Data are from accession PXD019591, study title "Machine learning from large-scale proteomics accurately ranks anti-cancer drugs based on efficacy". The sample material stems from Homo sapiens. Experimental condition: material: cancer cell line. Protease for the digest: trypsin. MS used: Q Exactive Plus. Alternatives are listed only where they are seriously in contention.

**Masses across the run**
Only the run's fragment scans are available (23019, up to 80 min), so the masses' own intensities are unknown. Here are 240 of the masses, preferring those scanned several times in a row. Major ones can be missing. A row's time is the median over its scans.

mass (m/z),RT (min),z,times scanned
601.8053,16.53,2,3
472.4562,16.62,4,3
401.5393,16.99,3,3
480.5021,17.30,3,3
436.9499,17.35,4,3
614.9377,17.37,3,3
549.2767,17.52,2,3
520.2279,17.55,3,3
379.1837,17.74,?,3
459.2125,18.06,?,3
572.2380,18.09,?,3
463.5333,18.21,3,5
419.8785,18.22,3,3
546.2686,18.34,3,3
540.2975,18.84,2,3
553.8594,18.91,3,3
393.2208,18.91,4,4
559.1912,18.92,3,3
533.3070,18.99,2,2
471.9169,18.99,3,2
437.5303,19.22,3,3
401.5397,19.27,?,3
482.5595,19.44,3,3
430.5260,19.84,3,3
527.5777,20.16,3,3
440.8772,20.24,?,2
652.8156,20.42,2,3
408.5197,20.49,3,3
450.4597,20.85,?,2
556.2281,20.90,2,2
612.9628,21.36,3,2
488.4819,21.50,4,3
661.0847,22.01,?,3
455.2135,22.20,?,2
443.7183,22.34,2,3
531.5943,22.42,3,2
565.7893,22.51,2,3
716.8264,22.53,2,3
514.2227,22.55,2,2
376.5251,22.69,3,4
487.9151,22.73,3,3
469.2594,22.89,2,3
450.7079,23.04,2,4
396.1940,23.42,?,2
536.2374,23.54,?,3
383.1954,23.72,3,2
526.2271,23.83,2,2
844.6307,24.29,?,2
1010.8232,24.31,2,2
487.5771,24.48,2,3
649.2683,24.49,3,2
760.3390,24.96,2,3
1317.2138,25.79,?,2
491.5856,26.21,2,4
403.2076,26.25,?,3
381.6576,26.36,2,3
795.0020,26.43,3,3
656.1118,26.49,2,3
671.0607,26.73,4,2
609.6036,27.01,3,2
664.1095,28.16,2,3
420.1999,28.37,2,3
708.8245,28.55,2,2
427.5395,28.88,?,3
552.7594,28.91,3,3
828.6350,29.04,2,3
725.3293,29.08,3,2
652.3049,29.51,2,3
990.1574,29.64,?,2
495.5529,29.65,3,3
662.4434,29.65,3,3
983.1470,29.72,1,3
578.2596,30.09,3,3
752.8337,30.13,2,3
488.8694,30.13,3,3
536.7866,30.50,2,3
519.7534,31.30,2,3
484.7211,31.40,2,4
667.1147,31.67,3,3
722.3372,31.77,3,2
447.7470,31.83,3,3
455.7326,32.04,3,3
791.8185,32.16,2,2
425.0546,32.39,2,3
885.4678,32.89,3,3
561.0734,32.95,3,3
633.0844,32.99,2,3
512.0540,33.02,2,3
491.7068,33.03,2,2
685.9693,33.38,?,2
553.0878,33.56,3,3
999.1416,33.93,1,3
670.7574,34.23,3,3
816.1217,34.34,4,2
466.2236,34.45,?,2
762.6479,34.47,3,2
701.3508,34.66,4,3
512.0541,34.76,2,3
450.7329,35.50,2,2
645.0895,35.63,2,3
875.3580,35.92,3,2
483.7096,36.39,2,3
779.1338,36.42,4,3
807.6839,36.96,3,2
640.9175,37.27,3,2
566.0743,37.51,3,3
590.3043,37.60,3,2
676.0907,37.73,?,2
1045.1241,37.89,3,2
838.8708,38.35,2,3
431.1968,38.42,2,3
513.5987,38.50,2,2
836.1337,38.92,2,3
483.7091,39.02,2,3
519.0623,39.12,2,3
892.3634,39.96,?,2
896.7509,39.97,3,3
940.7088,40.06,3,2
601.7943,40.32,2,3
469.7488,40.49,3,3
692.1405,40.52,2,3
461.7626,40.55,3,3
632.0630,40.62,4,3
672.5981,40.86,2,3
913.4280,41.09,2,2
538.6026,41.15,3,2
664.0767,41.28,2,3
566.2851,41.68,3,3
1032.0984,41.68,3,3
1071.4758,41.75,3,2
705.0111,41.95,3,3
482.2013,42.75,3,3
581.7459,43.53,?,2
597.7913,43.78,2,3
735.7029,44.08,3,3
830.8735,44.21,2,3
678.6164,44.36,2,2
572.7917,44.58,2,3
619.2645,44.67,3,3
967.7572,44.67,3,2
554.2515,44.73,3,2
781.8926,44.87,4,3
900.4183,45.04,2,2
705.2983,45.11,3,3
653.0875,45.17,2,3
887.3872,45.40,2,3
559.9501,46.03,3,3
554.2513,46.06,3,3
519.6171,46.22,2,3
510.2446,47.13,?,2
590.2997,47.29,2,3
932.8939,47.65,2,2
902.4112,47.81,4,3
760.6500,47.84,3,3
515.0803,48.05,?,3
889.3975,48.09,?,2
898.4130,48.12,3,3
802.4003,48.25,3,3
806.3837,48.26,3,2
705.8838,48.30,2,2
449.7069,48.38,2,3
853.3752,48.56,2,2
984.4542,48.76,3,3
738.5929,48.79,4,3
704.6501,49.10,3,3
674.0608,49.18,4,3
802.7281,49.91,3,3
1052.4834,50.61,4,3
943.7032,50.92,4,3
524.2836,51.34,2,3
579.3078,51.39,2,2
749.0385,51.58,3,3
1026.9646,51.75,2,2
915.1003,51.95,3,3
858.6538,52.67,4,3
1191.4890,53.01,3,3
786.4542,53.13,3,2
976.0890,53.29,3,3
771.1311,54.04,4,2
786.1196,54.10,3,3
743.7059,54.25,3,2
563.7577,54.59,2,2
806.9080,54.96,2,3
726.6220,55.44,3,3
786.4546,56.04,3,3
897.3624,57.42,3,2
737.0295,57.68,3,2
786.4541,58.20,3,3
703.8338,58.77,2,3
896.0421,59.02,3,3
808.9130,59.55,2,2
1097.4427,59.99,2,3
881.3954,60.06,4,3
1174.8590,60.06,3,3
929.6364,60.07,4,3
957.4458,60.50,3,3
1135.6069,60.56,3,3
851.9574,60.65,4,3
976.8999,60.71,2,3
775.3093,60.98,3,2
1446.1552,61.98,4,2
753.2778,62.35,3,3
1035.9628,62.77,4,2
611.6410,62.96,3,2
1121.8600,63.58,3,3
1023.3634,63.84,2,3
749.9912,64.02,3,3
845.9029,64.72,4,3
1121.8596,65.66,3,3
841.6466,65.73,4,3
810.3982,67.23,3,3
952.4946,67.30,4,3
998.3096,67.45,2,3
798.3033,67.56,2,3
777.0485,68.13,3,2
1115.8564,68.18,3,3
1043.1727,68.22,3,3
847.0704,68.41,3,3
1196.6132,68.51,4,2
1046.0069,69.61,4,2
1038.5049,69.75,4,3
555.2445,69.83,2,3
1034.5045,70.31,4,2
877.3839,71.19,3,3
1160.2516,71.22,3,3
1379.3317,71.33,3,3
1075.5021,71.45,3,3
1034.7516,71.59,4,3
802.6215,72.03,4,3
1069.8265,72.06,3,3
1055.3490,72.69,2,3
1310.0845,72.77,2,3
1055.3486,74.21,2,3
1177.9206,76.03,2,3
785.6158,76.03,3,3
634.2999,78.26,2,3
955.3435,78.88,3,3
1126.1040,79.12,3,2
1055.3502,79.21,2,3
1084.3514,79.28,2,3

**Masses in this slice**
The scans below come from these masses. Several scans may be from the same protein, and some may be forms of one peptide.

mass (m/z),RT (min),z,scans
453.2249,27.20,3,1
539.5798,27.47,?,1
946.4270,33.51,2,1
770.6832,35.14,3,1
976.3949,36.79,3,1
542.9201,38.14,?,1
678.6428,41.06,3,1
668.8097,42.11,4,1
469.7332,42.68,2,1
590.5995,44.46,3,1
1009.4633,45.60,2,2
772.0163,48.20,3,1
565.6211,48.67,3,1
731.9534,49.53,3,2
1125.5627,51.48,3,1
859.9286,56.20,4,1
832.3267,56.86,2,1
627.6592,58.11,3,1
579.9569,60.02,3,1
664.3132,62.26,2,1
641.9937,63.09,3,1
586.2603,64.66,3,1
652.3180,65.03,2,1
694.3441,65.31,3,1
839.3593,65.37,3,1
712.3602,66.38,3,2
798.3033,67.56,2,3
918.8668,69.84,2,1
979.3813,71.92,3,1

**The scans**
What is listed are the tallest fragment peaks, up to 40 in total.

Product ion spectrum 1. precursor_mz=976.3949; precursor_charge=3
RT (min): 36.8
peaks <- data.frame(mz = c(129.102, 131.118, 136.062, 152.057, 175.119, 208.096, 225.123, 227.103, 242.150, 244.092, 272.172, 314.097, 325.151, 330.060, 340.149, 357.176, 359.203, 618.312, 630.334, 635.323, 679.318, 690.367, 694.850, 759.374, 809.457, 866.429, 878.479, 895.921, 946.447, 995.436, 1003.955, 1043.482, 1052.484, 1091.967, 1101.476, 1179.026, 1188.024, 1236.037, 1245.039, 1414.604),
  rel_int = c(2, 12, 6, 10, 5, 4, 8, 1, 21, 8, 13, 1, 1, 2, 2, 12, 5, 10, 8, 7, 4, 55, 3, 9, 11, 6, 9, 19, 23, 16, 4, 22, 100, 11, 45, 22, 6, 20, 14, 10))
Peptide candidates:
- LQDS(ph)SDPDTGSEEEGSSRLS(ph)PPHSPR (45%)
- LQDSS(ph)DPDTGSEEEGSSRLS(ph)PPHSPR (25%)
- LQDS(ph)SDPDTGSEEEGS(ph)SRLSPPHSPR (10%)
- LQDS(ph)SDPDTGSEEEGSS(ph)RLSPPHSPR (5%)
Annotation (top candidate): 175.119 [y1]; 225.123 [b2-NH3]; 242.150 [b2]; 244.092 [int QD]; 272.172 [y2]; 340.149 [b3-NH3]; 357.176 [b3]; 359.203 [y3]; 630.334 [y12-H3PO4++]; 679.318 [y12++]; 690.367 [y6]; 694.850 [y13-H3PO4++]; 759.374 [y14-H3PO4++]; 895.921 [y17-H3PO4++]; 946.447 [y18-H3PO4++]; 995.436 [y18++]; 1003.955 [y19-H3PO4++]; 1052.484 [y20-H3PO4++]; 1101.476 [y20++]

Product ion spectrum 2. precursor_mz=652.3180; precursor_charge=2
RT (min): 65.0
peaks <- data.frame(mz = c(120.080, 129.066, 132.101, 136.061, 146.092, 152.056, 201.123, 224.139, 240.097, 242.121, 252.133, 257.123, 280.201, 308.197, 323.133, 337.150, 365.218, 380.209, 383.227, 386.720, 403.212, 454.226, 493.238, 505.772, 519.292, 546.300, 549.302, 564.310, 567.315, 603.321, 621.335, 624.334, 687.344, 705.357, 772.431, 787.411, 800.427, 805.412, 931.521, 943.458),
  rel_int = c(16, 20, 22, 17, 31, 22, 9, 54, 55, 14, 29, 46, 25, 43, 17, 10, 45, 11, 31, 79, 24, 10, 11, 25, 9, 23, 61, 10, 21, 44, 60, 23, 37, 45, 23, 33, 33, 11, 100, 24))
Peptide candidates:
- QQPPLGPSSS(ph)LL (55%)
- QQPPLGPSS(ph)SLL (35%)
Annotation (top candidate): 132.101 [y1]; 240.097 [b2-NH3]; 257.123 [b2]; 308.197 [int PPL]; 337.150 [b3-NH3]; 365.218 [int PPLG]; 546.300 [b5-H2O]; 549.302 [int PPLGPS]; 564.310 [b5]; 603.321 [p-H3PO4++]; 621.335 [b6]; 787.411 [b8-H2O]; 805.412 [b8]

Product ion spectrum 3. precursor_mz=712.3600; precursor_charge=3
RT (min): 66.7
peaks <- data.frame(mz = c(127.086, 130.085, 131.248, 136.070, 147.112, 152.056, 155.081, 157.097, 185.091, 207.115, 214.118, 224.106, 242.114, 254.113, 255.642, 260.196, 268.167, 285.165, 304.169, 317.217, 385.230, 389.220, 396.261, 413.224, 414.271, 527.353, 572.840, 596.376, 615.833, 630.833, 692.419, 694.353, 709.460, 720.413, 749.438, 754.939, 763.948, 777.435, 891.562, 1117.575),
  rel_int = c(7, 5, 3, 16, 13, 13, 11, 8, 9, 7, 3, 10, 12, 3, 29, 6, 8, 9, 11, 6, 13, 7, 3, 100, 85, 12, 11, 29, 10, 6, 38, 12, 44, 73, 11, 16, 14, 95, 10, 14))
Peptide candidates:
- RQQPPLGPSS(ph)SLLS(ph)LPGLK (45%)
- RQQPPLGPS(ph)SSLLS(ph)LPGLK (35%)
- RQQPPLGPSSS(ph)LLS(ph)LPGLK (20%)
Annotation (top candidate): 127.086 [int GP-CO]; 130.085 [y1-NH3]; 147.112 [y1]; 155.081 [int GP]; 157.097 [int PS-CO]; 185.091 [int PS]; 207.115 [b3++]; 242.114 [int GPS]; 255.642 [b4++]; 260.196 [y2]; 285.165 [b2]; 304.169 [b5++]; 317.217 [y3]; 385.230 [a3]; 389.220 [b7++]; 396.261 [y4-H2O]; 413.224 [b3]; 414.271 [y4]; 527.353 [y5]; 596.376 [y6-H3PO4]; 615.833 [b12-H3PO4++]; 630.833 [y12-H3PO4++]; 692.419 [a6]; 694.353 [y6]; 709.460 [y7-H3PO4]; 720.413 [b6]; 749.438 [a7]; 777.435 [b7]; 1117.575 [b11-H3PO4]

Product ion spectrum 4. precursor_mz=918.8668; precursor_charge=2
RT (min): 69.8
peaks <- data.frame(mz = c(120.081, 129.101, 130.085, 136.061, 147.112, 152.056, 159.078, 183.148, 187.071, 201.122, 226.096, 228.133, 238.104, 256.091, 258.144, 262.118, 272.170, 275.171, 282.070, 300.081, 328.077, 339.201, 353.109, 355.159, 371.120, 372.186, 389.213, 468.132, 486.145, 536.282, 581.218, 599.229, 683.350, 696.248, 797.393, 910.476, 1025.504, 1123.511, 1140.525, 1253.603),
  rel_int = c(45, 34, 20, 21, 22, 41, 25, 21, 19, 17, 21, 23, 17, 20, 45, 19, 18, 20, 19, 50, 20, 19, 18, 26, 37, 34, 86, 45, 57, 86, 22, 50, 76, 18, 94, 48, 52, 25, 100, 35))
Peptide candidates:
- DAS(ph)DDLDDLNFFNQK (99%)
Annotation: 120.081 [immonium F]; 129.101 [y1-H2O]; 130.085 [y1-NH3]; 147.112 [y1]; 159.078 [a2]; 187.071 [b2]; 228.133 [int LN]; 256.091 [b3-H3PO4]; 258.144 [y2-NH3]; 262.118 [int NF]; 275.171 [y2]; 371.120 [b4-H3PO4]; 372.186 [y3-NH3]; 389.213 [y3]; 486.145 [b5-H3PO4]; 536.282 [y4]; 599.229 [b6-H3PO4]; 683.350 [y5]; 797.393 [y6]; 910.476 [y7]; 1025.504 [y8]; 1123.511 [y9-NH3]; 1140.525 [y9]; 1253.603 [y10]

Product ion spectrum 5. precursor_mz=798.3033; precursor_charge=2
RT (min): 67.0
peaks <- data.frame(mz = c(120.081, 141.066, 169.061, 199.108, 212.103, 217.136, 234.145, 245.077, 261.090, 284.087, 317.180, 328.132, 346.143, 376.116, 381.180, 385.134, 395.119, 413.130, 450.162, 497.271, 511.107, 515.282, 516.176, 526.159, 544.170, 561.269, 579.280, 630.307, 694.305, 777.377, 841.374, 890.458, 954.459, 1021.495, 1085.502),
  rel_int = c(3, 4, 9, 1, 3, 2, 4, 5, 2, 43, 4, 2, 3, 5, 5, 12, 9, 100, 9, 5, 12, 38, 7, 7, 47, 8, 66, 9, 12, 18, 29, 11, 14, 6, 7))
Peptide candidates:
- (ac)-S(ph)GDEMIFDPTM(ox)SK (99%)
Annotation: 120.081 [immonium F]; 169.061 [b2-H3PO4]; 199.108 [int PT]; 234.145 [y2]; 245.077 [int DE]; 261.090 [int EM]; 284.087 [b3-H3PO4]; 317.180 [y3-CH4SO]; 328.132 [int PTM(ox)-H2O]; 346.143 [int PTM(ox)]; 376.116 [int DEM]; 381.180 [y3]; 413.130 [b4-H3PO4]; 511.107 [b4]; 515.282 [y5-CH4SO]; 544.170 [b5-H3PO4]; 561.269 [y5-H2O]; 579.280 [y5]; 630.307 [y6-CH4SO]; 694.305 [y6]; 777.377 [y7-CH4SO]; 841.374 [y7]; 890.458 [y8-CH4SO]; 954.459 [y8]; 1021.495 [y9-CH4SO]; 1085.502 [y9]

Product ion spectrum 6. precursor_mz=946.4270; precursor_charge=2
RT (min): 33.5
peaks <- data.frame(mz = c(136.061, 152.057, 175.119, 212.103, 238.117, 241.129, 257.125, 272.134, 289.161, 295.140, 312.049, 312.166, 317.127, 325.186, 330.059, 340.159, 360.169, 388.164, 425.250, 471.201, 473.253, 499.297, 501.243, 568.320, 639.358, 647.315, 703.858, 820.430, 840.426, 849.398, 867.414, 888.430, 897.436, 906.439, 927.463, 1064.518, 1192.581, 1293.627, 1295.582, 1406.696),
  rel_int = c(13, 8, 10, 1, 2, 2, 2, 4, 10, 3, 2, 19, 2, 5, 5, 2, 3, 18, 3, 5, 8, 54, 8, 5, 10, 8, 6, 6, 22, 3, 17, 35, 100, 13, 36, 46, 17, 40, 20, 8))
Peptide candidates:
- AGAGMITQHSSNAS(ph)PINR (99%)
Annotation: 175.119 [y1]; 257.125 [b4]; 272.134 [y2-NH3]; 289.161 [y2]; 317.127 [int GAGM]; 325.186 [int PIN]; 360.169 [a5]; 388.164 [b5]; 473.253 [a6]; 499.297 [y4]; 501.243 [b6]; 568.320 [y5-H3PO4]; 639.358 [y6-H3PO4]; 647.315 [y12-H3PO4++]; 703.858 [y13-H3PO4++]; 840.426 [y8-H3PO4]; 849.398 [b9-H2O]; 867.414 [b9]; 897.436 [p-H3PO4++]; 927.463 [y9-H3PO4]; 1064.518 [y10-H3PO4]; 1192.581 [y11-H3PO4]; 1293.627 [y12-H3PO4]; 1295.582 [b14-H3PO4]

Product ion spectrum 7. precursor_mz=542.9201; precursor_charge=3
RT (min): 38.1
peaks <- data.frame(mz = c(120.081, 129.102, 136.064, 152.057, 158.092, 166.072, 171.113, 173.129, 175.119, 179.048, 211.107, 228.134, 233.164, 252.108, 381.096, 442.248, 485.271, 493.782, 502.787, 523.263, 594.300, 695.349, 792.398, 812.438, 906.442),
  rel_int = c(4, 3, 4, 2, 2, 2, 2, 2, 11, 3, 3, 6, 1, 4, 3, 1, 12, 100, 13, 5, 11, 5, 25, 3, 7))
Peptide candidates:
- VQIY(ph)HNPTANSFR (99%)
Annotation: 120.081 [immonium F]; 158.092 [y1-NH3]; 175.119 [y1]; 211.107 [b2-NH3]; 228.134 [b2]; 523.263 [y4]; 594.300 [y5]; 695.349 [y6]; 792.398 [y7]; 906.442 [y8]

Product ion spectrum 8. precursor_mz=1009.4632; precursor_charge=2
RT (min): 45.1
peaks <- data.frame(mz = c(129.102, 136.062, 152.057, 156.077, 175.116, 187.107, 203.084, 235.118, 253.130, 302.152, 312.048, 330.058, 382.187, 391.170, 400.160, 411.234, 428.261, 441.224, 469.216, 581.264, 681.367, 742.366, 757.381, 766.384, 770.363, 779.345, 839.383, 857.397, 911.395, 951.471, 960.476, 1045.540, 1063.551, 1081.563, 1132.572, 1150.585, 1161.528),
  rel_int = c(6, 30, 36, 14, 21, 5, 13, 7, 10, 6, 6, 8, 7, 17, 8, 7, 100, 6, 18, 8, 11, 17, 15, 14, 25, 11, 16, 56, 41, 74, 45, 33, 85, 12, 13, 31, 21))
Peptide candidates:
- AMVSPFHSPPSTPSS(ph)PGVR (80%)
- AMVSPFHSPPSTPS(ph)SPGVR (5%)
Annotation (top candidate): 175.116 [y1]; 187.107 [int VS]; 203.084 [b2]; 302.152 [b3]; 382.187 [int PFH]; 411.234 [y4-NH3]; 428.261 [y4]; 469.216 [int SPFH]; 581.264 [y11++]; 681.367 [y7-H3PO4]; 742.366 [a7]; 766.384 [y15-H3PO4++]; 770.363 [b7]; 779.345 [y7]; 839.383 [b8-H2O]; 857.397 [b8]; 960.476 [p-H3PO4++]; 1063.551 [y11-H3PO4]; 1150.585 [y12-H3PO4]; 1161.528 [y11]

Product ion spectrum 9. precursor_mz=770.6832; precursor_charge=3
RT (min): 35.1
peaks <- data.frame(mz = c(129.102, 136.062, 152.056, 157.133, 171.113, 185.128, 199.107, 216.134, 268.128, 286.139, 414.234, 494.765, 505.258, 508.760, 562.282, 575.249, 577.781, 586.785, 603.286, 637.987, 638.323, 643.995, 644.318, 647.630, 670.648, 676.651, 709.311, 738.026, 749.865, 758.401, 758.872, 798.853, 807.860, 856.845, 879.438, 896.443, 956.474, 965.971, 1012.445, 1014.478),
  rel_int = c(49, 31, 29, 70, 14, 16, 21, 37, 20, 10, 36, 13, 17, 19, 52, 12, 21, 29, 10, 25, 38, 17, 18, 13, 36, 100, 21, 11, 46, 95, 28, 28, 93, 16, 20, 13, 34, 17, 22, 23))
Peptide candidates:
- ALPTSKPEGS(ph)LHSS(ph)PVGPSSSK (60%)
- ALPTSKPEGS(ph)LHS(ph)SPVGPSSSK (15%)
- ALPTSKPEGSLHS(ph)S(ph)PVGPSSSK (10%)
Annotation (top candidate): 129.102 [y1-H2O]; 157.133 [a2]; 185.128 [b2]; 216.134 [y2-H2O]; 268.128 [int PTS-H2O]; 286.139 [int PTS]; 414.234 [int PTSK]; 505.258 [y5]; 562.282 [y6]; 575.249 [y11++]; 644.318 [y7-NH3]; 709.311 [y20+++]; 738.026 [p-H3PO4+++]; 758.401 [y8]; 807.860 [y16-H3PO4++]; 856.845 [y16++]; 1014.478 [y20-H3PO4++]

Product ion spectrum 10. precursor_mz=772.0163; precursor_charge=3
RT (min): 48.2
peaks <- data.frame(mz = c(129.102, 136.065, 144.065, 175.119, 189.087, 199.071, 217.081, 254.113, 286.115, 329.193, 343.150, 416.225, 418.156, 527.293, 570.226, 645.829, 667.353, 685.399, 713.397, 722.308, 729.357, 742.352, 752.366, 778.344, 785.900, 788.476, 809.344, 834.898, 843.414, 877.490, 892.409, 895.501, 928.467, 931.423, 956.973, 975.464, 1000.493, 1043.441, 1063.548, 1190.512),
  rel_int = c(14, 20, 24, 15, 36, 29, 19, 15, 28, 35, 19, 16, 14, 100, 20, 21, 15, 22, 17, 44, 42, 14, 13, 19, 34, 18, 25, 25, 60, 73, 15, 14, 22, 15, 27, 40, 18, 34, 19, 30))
Peptide candidates:
- DTSGGIDLGEEQHPLGT(ph)PTPGR (98%)
Annotation: 175.119 [y1]; 189.087 [a2]; 199.071 [b2-H2O]; 217.081 [b2]; 329.193 [y3]; 418.156 [b5]; 527.293 [y5]; 667.353 [y7-H3PO4]; 729.357 [y14-H3PO4++]; 778.344 [y14++]; 785.900 [y15-H3PO4++]; 834.898 [y15++]; 843.414 [y16-H3PO4++]; 877.490 [y9-H3PO4]; 892.409 [y16++]; 928.467 [y18-H3PO4++]; 956.973 [y19-H3PO4++]; 975.464 [y9]; 1000.493 [y20-H3PO4++]

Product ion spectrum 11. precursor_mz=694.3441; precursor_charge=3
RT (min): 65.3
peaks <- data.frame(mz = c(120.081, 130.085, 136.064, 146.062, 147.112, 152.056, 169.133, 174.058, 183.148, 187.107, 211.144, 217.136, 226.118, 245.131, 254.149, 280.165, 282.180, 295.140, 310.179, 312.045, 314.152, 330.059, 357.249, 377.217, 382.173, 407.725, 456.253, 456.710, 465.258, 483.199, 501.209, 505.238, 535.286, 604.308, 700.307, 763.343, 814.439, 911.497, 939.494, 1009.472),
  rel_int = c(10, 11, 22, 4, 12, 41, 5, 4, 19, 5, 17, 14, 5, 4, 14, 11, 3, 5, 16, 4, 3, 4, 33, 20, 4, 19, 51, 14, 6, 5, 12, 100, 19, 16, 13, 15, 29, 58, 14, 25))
Peptide candidates:
- MLSVC(cam)TAPLVPPLS(ph)PQYK (90%)
Annotation: 130.085 [y1-NH3]; 147.112 [y1]; 183.148 [int PL-CO]; 187.107 [int SV]; 211.144 [int PL]; 217.136 [a2]; 226.118 [int PQ]; 245.131 [b2]; 282.180 [int APL]; 310.179 [y2]; 314.152 [b3-H2O]; 407.725 [y7-H3PO4++]; 456.253 [y8-H3PO4++]; 456.710 [y7++]; 505.238 [y8++]; 535.286 [y4]; 604.308 [y5-H3PO4]; 700.307 [int PPLS(ph)PQ]; 763.343 [b7]; 814.439 [y7-H3PO4]; 911.497 [y8-H3PO4]; 1009.472 [y8]

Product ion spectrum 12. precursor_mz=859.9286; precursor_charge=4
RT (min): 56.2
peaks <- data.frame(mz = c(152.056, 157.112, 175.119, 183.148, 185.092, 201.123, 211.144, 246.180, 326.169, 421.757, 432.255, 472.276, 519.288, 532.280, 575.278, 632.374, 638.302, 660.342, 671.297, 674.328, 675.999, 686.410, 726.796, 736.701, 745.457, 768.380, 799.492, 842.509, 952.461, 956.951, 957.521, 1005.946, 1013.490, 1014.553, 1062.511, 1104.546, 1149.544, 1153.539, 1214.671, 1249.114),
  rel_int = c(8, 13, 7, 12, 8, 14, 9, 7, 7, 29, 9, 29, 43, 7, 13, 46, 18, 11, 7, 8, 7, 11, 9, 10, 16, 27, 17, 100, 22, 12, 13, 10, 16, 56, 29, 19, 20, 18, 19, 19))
Peptide candidates:
- SPGC(cam)RPLPSAGS(ph)PTPTTHEIVTVGDPLLSSGLR (70%)
- SPGC(cam)RPLPS(ph)AGSPTPTTHEIVTVGDPLLSSGLR (20%)
Annotation (top candidate): 175.119 [y1]; 183.148 [int PL-CO]; 185.092 [b2]; 201.123 [int VT]; 211.144 [int PL]; 326.169 [int DPL]; 421.757 [y8++]; 432.255 [y4]; 519.288 [y5]; 575.278 [b12-H3PO4++]; 632.374 [y6]; 674.328 [b14-H3PO4++]; 745.457 [y7]; 768.380 [b7]; 842.509 [y8]; 952.461 [b9]; 956.951 [b19-H3PO4++]; 1005.946 [b19++]; 1013.490 [b20-H3PO4++]; 1014.553 [y10]; 1062.511 [b11-H2O]; 1149.544 [b12-H3PO4]; 1153.539 [b22-H2O++]; 1214.671 [y12]; 1249.114 [b25-H3PO4++]

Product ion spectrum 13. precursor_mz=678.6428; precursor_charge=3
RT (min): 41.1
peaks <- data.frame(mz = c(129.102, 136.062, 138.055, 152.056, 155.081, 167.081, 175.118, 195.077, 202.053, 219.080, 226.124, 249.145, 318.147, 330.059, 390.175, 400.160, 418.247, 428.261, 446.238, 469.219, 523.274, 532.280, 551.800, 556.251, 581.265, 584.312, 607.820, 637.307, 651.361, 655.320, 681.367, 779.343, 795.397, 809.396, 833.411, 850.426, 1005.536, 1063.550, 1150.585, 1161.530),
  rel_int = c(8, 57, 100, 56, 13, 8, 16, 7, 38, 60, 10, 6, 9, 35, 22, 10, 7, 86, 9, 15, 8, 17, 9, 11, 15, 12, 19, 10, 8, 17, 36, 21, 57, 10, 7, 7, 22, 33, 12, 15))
Peptide candidates:
- AM(ox)VSPFHSPPSTPSS(ph)PGVR (85%)
- AM(ox)VSPFHSPPSTPS(ph)SPGVR (10%)
Annotation (top candidate): 155.081 [b2-CH4SO]; 175.118 [y1]; 219.080 [b2]; 249.145 [y5-H3PO4++]; 318.147 [b3]; 390.175 [y7++]; 428.261 [y4]; 469.219 [int SPFH]; 532.280 [y11-H3PO4++]; 581.265 [y11++]; 584.312 [y6-H3PO4]; 681.367 [y7-H3PO4]; 779.343 [y7]; 809.396 [b8-CH4SO]; 1063.550 [y11-H3PO4]; 1150.585 [y12-H3PO4]; 1161.530 [y11]

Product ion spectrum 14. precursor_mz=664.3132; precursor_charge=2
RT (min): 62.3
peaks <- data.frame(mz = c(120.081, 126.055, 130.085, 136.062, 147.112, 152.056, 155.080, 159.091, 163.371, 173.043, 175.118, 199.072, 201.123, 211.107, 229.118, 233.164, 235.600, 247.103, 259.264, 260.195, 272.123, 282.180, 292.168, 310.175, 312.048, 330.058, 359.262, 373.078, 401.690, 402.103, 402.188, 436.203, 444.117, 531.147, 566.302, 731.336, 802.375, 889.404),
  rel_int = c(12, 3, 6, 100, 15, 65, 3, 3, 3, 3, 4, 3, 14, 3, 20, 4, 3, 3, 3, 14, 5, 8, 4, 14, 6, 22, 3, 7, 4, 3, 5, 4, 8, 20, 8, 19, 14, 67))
Peptide candidates:
- (pyro)-QVVESAY(ph)EVIK (99%)
Annotation: 130.085 [y1-NH3]; 147.112 [y1]; 211.107 [b2]; 260.195 [y2]; 282.180 [a3]; 292.168 [b3-H2O]; 310.175 [b3]; 359.262 [y3]; 401.690 [y6++]; 402.103 [int SAY(ph)]; 436.203 [y7-H2O++]; 444.117 [int AY(ph)E]; 531.147 [int ESAY(ph)]; 731.336 [y5]; 802.375 [y6]; 889.404 [y7]

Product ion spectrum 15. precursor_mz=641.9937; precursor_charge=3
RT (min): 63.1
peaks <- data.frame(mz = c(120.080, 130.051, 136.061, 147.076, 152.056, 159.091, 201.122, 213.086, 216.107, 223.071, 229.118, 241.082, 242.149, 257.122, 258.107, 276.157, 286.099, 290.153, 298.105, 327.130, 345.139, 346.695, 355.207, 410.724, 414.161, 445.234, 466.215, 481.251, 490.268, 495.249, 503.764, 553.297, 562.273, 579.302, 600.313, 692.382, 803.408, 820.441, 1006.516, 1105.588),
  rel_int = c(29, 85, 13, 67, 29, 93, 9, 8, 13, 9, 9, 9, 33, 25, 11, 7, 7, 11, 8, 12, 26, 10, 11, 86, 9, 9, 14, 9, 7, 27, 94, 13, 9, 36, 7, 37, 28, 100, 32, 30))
Peptide candidates:
- (carb)-RHEILQWVLQTDSQQ (90%)
Annotation: 130.051 [y1-NH3]; 147.076 [y1]; 159.091 [immonium W]; 242.149 [int LQ]; 257.122 [y2-H2O]; 258.107 [y2-NH3]; 290.153 [b4++]; 345.139 [y3-NH3]; 346.695 [b5++]; 410.724 [b6++]; 466.215 [b3]; 495.249 [b7-NH3++]; 503.764 [b7++]; 553.297 [b8++]; 562.273 [b4-NH3]; 579.302 [b4]; 692.382 [b5]; 803.408 [b6-NH3]; 820.441 [b6]; 1006.516 [b7]; 1105.588 [b8]

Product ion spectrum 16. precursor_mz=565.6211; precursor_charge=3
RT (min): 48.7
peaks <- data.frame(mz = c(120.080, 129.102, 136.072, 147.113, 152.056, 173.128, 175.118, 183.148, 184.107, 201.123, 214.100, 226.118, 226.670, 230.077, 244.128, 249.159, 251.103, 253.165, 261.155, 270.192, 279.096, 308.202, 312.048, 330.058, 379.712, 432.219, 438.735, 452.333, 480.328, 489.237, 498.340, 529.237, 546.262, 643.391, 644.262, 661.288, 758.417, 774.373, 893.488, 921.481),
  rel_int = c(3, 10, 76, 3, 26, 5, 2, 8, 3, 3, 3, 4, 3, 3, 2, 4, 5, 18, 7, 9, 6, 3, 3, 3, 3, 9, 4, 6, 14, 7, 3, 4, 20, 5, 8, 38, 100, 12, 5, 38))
Peptide candidates:
- LRPIYDYLDNGNNK (99%)
Annotation: 129.102 [y1-H2O]; 147.113 [y1]; 175.118 [b3-H2O++]; 230.077 [int DN]; 244.128 [y2-NH3]; 251.103 [int YD-CO]; 253.165 [b2-NH3]; 261.155 [y2]; 270.192 [b2]; 279.096 [int YD]; 379.712 [b6++]; 432.219 [y4]; 452.333 [a4]; 480.328 [b4]; 489.237 [int PIYD]; 529.237 [y5-NH3]; 546.262 [y5]; 643.391 [b5]; 644.262 [y6-NH3]; 661.288 [y6]; 758.417 [b6]; 774.373 [y7]; 893.488 [a7]; 921.481 [b7]

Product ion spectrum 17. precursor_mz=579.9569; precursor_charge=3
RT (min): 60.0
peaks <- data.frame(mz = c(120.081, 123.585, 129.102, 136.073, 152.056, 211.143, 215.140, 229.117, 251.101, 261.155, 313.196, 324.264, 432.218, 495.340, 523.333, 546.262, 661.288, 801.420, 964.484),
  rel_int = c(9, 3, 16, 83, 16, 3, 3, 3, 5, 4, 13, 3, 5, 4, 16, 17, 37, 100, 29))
Compared with scan 16, the neutral mass is about 43.01 Da heavier. Shared peaks include scan 16's y2, y4, y5 and y6. Shifted by that mass: that scan's b2 to 313.196, b4 to 523.333, b6 to 801.420, b7 to 964.484.
Peptide candidates:
- (carb)-LRPIYDYLDNGNNK (85%)
Annotation: 129.102 [a1]; 136.073 [immonium Y]; 211.143 [int PI]; 229.117 [int LD]; 261.155 [y2]; 313.196 [b2]; 432.218 [y4]; 495.340 [a4]; 523.333 [b4]; 546.262 [y5]; 661.288 [y6]; 801.420 [b6]; 964.484 [b7]

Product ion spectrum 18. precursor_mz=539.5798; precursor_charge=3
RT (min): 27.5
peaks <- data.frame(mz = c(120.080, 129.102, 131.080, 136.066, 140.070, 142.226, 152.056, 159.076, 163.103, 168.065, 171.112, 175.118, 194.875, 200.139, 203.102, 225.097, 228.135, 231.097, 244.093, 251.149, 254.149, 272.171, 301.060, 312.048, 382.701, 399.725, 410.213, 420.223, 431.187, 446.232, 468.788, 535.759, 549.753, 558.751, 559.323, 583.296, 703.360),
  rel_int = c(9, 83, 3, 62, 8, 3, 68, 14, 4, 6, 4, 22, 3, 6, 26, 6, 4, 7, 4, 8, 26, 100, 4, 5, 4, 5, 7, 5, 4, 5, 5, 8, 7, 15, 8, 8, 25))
Peptide candidates:
- ASLLHSM(ox)PT(ph)HSSPR (50%)
- ASLLHS(ph)M(ox)PTHSSPR (30%)
- ASLLHSM(ox)PTHSS(ph)PR (10%)
Annotation (top candidate): 131.080 [a2]; 159.076 [b2]; 175.118 [y1]; 254.149 [b3-H2O]; 272.171 [y2]; 431.187 [y7++]; 446.232 [y4]; 583.296 [y5]

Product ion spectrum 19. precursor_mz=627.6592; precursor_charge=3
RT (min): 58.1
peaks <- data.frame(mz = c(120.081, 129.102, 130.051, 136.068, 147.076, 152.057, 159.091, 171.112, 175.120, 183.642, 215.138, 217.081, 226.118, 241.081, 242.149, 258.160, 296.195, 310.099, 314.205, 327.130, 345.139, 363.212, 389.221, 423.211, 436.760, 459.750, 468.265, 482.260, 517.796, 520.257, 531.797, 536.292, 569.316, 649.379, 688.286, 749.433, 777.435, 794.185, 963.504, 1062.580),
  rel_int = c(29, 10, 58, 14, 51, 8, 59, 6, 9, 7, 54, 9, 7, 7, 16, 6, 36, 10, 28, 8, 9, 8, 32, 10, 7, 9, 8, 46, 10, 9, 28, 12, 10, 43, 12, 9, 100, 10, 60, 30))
Compared with scan 15, the neutral mass is about 43.00 Da lighter. The peaks in common include that scan's y1. Shifted by that mass, divided by the ion's charge: scan 15's b3 to 423.211, b4 to 536.292, b5 to 649.379, b6 to 777.435, b6++ to 389.221.
Peptide candidates:
- RHEILQWVLQTDSQQ (99%)
Annotation: 130.051 [y1-NH3]; 147.076 [y1]; 159.091 [immonium W]; 217.081 [int TD]; 242.149 [int LQ]; 345.139 [y3-NH3]; 389.221 [b6++]; 423.211 [b3]; 482.260 [b7++]; 531.797 [b8++]; 536.292 [b4]; 649.379 [b5]; 688.286 [y6-H2O]; 777.435 [b6]; 963.504 [b7]; 1062.580 [b8]

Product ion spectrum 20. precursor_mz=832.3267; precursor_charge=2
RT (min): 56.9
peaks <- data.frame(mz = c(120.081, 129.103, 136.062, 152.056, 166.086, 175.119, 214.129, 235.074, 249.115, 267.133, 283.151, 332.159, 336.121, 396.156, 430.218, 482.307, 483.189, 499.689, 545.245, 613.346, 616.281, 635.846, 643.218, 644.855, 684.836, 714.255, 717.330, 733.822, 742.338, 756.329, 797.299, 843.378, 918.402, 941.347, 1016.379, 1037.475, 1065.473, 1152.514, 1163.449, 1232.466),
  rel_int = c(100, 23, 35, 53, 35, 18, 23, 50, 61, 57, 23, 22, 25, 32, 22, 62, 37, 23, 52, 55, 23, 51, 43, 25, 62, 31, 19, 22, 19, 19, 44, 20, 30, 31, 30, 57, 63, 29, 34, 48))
Peptide candidates:
- RGS(ph)FDATGSGFSM(ox)TF (99%)
Annotation: 120.081 [immonium F]; 166.086 [y1]; 214.129 [b2]; 235.074 [int SM(ox)]; 267.133 [y2]; 283.151 [b3-H3PO4]; 336.121 [int SM(ox)T]; 396.156 [y3-H2O]; 430.218 [b4-H3PO4]; 483.189 [y4-H2O]; 499.689 [b10-H2O++]; 545.245 [b5-H3PO4]; 616.281 [b6-H3PO4]; 643.218 [b5]; 714.255 [b6]; 717.330 [b7-H3PO4]; 797.299 [b7-H2O]; 918.402 [b10-H3PO4]; 941.347 [b9-H2O]; 1016.379 [b10]; 1065.473 [b11-H3PO4]; 1152.514 [b12-H3PO4]; 1163.449 [b11]; 1232.466 [b12-H2O]

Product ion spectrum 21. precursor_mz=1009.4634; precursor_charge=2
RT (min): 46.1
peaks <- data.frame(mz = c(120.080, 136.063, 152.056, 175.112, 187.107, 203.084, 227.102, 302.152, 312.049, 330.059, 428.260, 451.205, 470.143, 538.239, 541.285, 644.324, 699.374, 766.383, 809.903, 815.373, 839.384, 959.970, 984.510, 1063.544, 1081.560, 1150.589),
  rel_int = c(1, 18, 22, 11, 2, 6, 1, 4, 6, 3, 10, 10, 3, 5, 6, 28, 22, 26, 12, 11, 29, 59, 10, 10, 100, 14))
Against scan 13, this peptide measures about 15.99 Da lighter. Shared peaks include that scan's y4. Moved by the same mass: scan 13's b2 to 203.084, b3 to 302.152.
Peptide candidates:
- AMVSPFHS(ph)PPSTPSSPGVR (99%)
Annotation: 120.080 [immonium F]; 187.107 [int VS]; 203.084 [b2]; 302.152 [b3]; 428.260 [y4]; 541.285 [y11++]; 644.324 [y13-H3PO4++]; 699.374 [y7]; 766.383 [y15-H3PO4++]; 809.903 [y16-H3PO4++]; 815.373 [y15++]; 839.384 [b8-H3PO4]; 984.510 [y10]; 1063.544 [y11-H2O]; 1081.560 [y11]; 1150.589 [y12-H3PO4]

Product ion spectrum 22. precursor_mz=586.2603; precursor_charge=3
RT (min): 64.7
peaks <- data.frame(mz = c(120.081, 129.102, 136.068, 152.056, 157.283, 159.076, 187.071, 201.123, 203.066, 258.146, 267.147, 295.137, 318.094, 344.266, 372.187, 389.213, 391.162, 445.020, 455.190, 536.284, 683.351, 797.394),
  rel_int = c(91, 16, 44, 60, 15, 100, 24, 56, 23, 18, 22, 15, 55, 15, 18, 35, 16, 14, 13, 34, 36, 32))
Relative to scan 4, this peptide measures about 79.96 Da lighter. Shared peaks include that scan's b2, y3, y4, y5 and y6.
Peptide candidates:
- DASDDLDDLNFFNQK (90%)
Annotation: 120.081 [immonium F]; 129.102 [y1-H2O]; 159.076 [a2]; 187.071 [b2]; 203.066 [int SD]; 258.146 [y2-NH3]; 318.094 [int SDD]; 372.187 [y3-NH3]; 389.213 [y3]; 536.284 [y4]; 683.351 [y5]; 797.394 [y6]

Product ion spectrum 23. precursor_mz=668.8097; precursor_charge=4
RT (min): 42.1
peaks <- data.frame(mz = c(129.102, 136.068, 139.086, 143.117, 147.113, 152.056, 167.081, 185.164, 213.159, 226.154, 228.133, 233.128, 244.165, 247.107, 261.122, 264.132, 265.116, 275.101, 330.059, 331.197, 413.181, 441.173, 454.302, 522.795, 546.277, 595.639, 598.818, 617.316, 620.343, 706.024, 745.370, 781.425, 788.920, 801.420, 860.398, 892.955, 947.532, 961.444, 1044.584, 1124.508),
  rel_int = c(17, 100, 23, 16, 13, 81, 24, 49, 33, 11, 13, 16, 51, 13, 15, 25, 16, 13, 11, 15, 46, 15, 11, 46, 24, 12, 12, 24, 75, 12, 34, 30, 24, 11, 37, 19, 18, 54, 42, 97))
Peptide candidates:
- EYSPPY(ph)APSHQQYPPSHATPLPK (40%)
- EYS(ph)PPYAPSHQQYPPSHATPLPK (40%)
Annotation (top candidate): 129.102 [y1-H2O]; 147.113 [y1]; 226.154 [y2-H2O]; 244.165 [y2]; 265.116 [a2]; 275.101 [b2-H2O]; 454.302 [y4]; 522.795 [y10++]; 595.639 [y16+++]; 892.955 [y16++]; 947.532 [y9]; 1044.584 [y10]

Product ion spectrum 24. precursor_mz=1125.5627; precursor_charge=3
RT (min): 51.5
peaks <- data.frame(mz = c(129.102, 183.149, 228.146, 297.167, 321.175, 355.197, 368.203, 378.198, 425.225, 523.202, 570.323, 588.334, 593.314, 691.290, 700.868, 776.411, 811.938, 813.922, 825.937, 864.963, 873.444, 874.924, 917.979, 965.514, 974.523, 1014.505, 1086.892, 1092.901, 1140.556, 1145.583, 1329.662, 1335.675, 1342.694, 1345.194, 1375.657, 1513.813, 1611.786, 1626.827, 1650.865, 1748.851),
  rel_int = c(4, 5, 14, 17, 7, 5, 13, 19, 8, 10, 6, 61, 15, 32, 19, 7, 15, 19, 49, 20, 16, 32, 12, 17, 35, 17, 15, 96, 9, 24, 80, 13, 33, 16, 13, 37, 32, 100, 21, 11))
Peptide candidates:
- RAS(ph)AGPAPGPVVTAEGLHPSLPSPTGNSTPLGSSK (90%)
Annotation: 129.102 [y1-H2O]; 228.146 [b2]; 297.167 [b3-H3PO4]; 321.175 [y3]; 355.197 [int PLGS]; 368.203 [b4-H3PO4]; 378.198 [y4]; 425.225 [b5-H3PO4]; 523.202 [b5]; 570.323 [y6-H2O]; 588.334 [y6]; 593.314 [b7-H3PO4]; 691.290 [b7]; 700.868 [b16-H3PO4++]; 776.411 [y8]; 813.922 [y17++]; 825.937 [b18-H3PO4++]; 874.924 [b18++]; 917.979 [b20-H3PO4++]; 974.523 [b21-H3PO4++]; 1014.505 [b21-H2O++]; 1092.901 [p-H3PO4+++]; 1140.556 [b12]; 1145.583 [y12]; 1329.662 [y14]; 1342.694 [y28++]; 1345.194 [b29-H3PO4++]; 1513.813 [b17-H3PO4]; 1611.786 [b17]; 1626.827 [y17]; 1650.865 [b18-H3PO4]; 1748.851 [b18]

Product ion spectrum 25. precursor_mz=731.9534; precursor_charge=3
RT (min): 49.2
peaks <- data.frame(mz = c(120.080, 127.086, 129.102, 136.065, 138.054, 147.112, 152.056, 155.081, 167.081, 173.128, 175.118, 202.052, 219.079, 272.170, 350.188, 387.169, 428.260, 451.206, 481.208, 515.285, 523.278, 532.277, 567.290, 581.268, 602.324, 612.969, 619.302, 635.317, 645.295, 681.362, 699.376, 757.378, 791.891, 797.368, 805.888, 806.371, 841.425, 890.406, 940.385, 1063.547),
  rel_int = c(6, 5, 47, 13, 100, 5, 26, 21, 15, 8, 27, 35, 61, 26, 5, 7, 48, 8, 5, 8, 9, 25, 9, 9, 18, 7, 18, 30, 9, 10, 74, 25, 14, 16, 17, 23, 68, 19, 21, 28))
Against scan 13, this peptide measures about 159.93 Da heavier. Recurring here: scan 13's b2, y1, y4 and y11++.
Peptide candidates:
- AM(ox)VS(ph)PFHS(ph)PPST(ph)PSSPGVR (55%)
- AM(ox)VS(ph)PFHS(ph)PPS(ph)TPSSPGVR (30%)
Annotation (top candidate): 120.080 [immonium F]; 155.081 [b2-CH4SO]; 175.118 [y1]; 219.079 [b2]; 350.188 [y7++]; 387.169 [b4-H3PO4]; 428.260 [y4]; 515.285 [y5]; 532.277 [y11-H3PO4++]; 581.268 [y11++]; 602.324 [y6]; 681.362 [y7-H2O]; 699.376 [y7]; 806.371 [y15-H3PO4++]; 1063.547 [y11-H3PO4]

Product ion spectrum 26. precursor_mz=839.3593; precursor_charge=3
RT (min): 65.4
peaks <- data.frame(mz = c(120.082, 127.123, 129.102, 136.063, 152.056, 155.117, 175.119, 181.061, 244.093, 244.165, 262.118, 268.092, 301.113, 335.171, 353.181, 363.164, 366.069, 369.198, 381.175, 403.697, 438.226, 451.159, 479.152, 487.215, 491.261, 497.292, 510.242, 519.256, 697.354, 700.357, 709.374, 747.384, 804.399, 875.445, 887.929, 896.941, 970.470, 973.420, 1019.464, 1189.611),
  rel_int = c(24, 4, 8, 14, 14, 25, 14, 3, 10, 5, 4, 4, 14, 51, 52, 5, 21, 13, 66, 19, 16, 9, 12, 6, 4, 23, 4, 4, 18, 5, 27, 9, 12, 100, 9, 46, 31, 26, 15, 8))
Peptide candidates:
- (pyro)-QS(ph)SIFGGADVGFSGGIPS(ph)PDKGHR (75%)
- (pyro)-QSS(ph)IFGGADVGFSGGIPS(ph)PDKGHR (25%)
Annotation (top candidate): 120.082 [immonium F]; 175.119 [y1]; 181.061 [b2-H3PO4]; 244.093 [int GAD]; 262.118 [int FGG]; 268.092 [b3-H3PO4]; 301.113 [int GGAD]; 366.069 [b3]; 369.198 [y3]; 381.175 [b4-H3PO4]; 438.226 [y8-H3PO4++]; 451.159 [a4]; 479.152 [b4]; 487.215 [y8++]; 497.292 [y4]; 697.354 [y14-H3PO4++]; 709.374 [y6]; 804.399 [y16-H3PO4++]; 875.445 [y8-H3PO4]; 896.941 [y19-H3PO4++]; 970.470 [y20-H3PO4++]; 973.420 [y8]; 1019.464 [y20++]; 1189.611 [y12-H3PO4]

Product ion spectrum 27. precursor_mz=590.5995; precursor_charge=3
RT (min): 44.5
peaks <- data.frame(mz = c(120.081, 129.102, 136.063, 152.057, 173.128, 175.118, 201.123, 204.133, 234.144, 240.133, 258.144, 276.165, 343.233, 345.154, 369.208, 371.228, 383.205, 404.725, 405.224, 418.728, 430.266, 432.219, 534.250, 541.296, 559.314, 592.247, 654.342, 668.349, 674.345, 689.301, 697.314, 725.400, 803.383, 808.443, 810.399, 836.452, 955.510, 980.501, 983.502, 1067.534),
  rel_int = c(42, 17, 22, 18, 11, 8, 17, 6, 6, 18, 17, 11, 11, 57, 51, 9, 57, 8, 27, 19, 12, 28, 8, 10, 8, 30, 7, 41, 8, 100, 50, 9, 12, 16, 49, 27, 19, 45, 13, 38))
Peptide candidates:
- RFTPPS(ph)PAFPC(cam)GGGGGK (99%)
Annotation: 120.081 [immonium F]; 129.102 [y1-H2O]; 204.133 [y2]; 345.154 [y8++]; 383.205 [b7-H3PO4++]; 405.224 [b3]; 432.219 [y6]; 592.247 [y7]; 668.349 [b6-H3PO4]; 689.301 [y8]; 983.502 [b9-H3PO4]

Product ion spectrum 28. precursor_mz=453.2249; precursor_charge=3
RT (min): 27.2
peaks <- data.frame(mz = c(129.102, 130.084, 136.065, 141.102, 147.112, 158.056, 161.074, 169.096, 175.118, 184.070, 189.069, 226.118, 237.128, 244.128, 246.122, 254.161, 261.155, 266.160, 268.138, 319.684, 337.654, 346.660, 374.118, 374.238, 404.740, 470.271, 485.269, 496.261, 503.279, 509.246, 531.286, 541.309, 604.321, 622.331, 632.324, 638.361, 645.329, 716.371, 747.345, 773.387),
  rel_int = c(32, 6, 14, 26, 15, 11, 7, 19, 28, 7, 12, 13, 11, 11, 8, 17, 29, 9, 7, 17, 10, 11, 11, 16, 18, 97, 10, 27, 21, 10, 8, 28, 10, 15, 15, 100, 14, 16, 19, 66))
Peptide candidates:
- KHS(ph)SSLPAPRPT (35%)
- KHSSS(ph)LPAPRPT (30%)
- KHSS(ph)SLPAPRPT (25%)
Annotation (top candidate): 266.160 [b2]; 319.684 [y6++]; 470.271 [y4]; 509.246 [b5-H3PO4]; 541.309 [y5]; 622.331 [b6-H3PO4]; 638.361 [y6]

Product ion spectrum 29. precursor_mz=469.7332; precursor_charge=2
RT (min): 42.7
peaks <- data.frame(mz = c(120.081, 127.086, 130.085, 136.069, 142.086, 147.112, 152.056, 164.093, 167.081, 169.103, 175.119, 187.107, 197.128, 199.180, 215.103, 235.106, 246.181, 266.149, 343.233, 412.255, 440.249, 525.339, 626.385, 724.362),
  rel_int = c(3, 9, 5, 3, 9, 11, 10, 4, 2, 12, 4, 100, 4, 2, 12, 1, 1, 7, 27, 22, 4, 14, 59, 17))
Peptide candidates:
- DVTLS(ph)PVK (98%)
Annotation: 130.085 [y1-NH3]; 147.112 [y1]; 187.107 [a2]; 197.128 [int PV]; 215.103 [b2]; 246.181 [y2]; 343.233 [y3]; 412.255 [y4-H3PO4]; 525.339 [y5-H3PO4]; 626.385 [y6-H3PO4]; 724.362 [y6]

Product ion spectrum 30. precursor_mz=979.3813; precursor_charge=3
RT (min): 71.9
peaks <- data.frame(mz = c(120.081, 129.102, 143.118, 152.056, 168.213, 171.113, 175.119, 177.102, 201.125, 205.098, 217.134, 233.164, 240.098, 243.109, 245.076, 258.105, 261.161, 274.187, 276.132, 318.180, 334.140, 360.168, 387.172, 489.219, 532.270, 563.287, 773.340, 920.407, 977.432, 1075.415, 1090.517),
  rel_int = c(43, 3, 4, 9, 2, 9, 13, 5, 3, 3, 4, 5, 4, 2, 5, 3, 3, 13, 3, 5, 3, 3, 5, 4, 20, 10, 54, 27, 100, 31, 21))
Peptide candidates:
- AVFGES(ph)GGGGGSGEDEQFLGFGS(ph)DEEVR (55%)
- AVFGESGGGGGS(ph)GEDEQFLGFGS(ph)DEEVR (30%)
Annotation (top candidate): 120.081 [immonium F]; 143.118 [a2]; 171.113 [b2]; 175.119 [y1]; 177.102 [int FG-CO]; 205.098 [int FG]; 233.164 [int FL-CO]; 245.076 [int ED]; 261.161 [int FL]; 274.187 [y2]; 276.132 [int QF]; 318.180 [b3]; 334.140 [int FGE]; 387.172 [y7-H3PO4++]; 489.219 [y9-H3PO4++]; 532.270 [y4]; 773.340 [y7-H3PO4]; 920.407 [y8-H3PO4]; 977.432 [y9-H3PO4]; 1075.415 [y9]; 1090.517 [y10-H3PO4]

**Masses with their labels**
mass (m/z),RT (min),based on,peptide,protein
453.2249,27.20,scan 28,KHS(ph)SSLPAPRPT (site uncertain),BAHCC1
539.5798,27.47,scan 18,ASLLHSM(ox)PT(ph)HSSPR (site uncertain),CLASP2
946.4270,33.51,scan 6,AGAGMITQHSSNAS(ph)PINR,SLTM
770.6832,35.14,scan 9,ALPTSKPEGS(ph)LHSS(ph)PVGPSSSK (site uncertain),ZC3H4
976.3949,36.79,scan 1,LQDS(ph)SDPDTGSEEEGSSRLS(ph)PPHSPR (site uncertain),ARHGEF2
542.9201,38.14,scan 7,VQIY(ph)HNPTANSFR,VASP
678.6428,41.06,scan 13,AM(ox)VSPFHSPPSTPSS(ph)PGVR (site uncertain),RCSD1
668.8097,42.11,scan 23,EYSPPY(ph)APSHQQYPPSHATPLPK (only a guess),"ZC3H4, if the peptide is right"
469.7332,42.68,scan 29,DVTLS(ph)PVK,BOD1L1
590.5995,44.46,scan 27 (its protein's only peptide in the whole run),RFTPPS(ph)PAFPC(cam)GGGGGK,RUNX3 (rests on one peptide)
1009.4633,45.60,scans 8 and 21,AMVSPFHS(ph)PPSTPSSPGVR,RCSD1
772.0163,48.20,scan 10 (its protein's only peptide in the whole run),DTSGGIDLGEEQHPLGT(ph)PTPGR,BAZ2B (rests on one peptide)
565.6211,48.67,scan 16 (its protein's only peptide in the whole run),LRPIYDYLDNGNNK,NAA25 (rests on one peptide)
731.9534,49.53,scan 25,AM(ox)VS(ph)PFHS(ph)PPST(ph)PSSPGVR (site uncertain),RCSD1
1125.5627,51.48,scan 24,RAS(ph)AGPAPGPVVTAEGLHPSLPSPTGNSTPLGSSK,TBC1D10B
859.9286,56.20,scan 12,SPGC(cam)RPLPSAGS(ph)PTPTTHEIVTVGDPLLSSGLR (site uncertain),KMT2A
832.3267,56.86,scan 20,RGS(ph)FDATGSGFSM(ox)TF,PLEC
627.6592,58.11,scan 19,RHEILQWVLQTDSQQ,LRRC59
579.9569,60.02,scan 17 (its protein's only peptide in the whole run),(carb)-LRPIYDYLDNGNNK,NAA25 (rests on one peptide)
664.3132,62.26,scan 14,(pyro)-QVVESAY(ph)EVIK,LDHA
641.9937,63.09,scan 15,(carb)-RHEILQWVLQTDSQQ,LRRC59
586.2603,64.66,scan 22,DASDDLDDLNFFNQK,EIF2S2
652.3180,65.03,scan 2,QQPPLGPSSS(ph)LL (site uncertain),TBC1D10B
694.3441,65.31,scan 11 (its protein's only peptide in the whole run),MLSVC(cam)TAPLVPPLS(ph)PQYK,C16orf86 (rests on one peptide)
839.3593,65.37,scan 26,(pyro)-QS(ph)SIFGGADVGFSGGIPS(ph)PDKGHR (site uncertain),UVRAG
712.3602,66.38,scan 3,RQQPPLGPSS(ph)SLLS(ph)LPGLK (site uncertain),TBC1D10B
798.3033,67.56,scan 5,(ac)-S(ph)GDEMIFDPTM(ox)SK,EIF2S2
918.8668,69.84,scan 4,DAS(ph)DDLDDLNFFNQK,EIF2S2
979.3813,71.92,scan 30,AVFGES(ph)GGGGGSGEDEQFLGFGS(ph)DEEVR (site uncertain),KMT2A

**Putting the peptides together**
- Scans 2, 3 and 24: 3 peptides of TBC1 domain family member 10B (TBC1D10B, Q4KMP7). These scans cover residues 648-666 and 685-719 of its 808 residues.
- Scans 4, 5 and 22: 2 peptides of Eukaryotic translation initiation factor 2 subunit 2 (EIF2S2, P20042). These scans cover residues 2-14 and 65-79 of its 333 residues.
- Scans 12 and 30: 2 peptides of Histone-lysine N-methyltransferase 2A (KMT2A, Q03164). These scans cover residues 131-158 and 2156-2188 of its 3969 residues.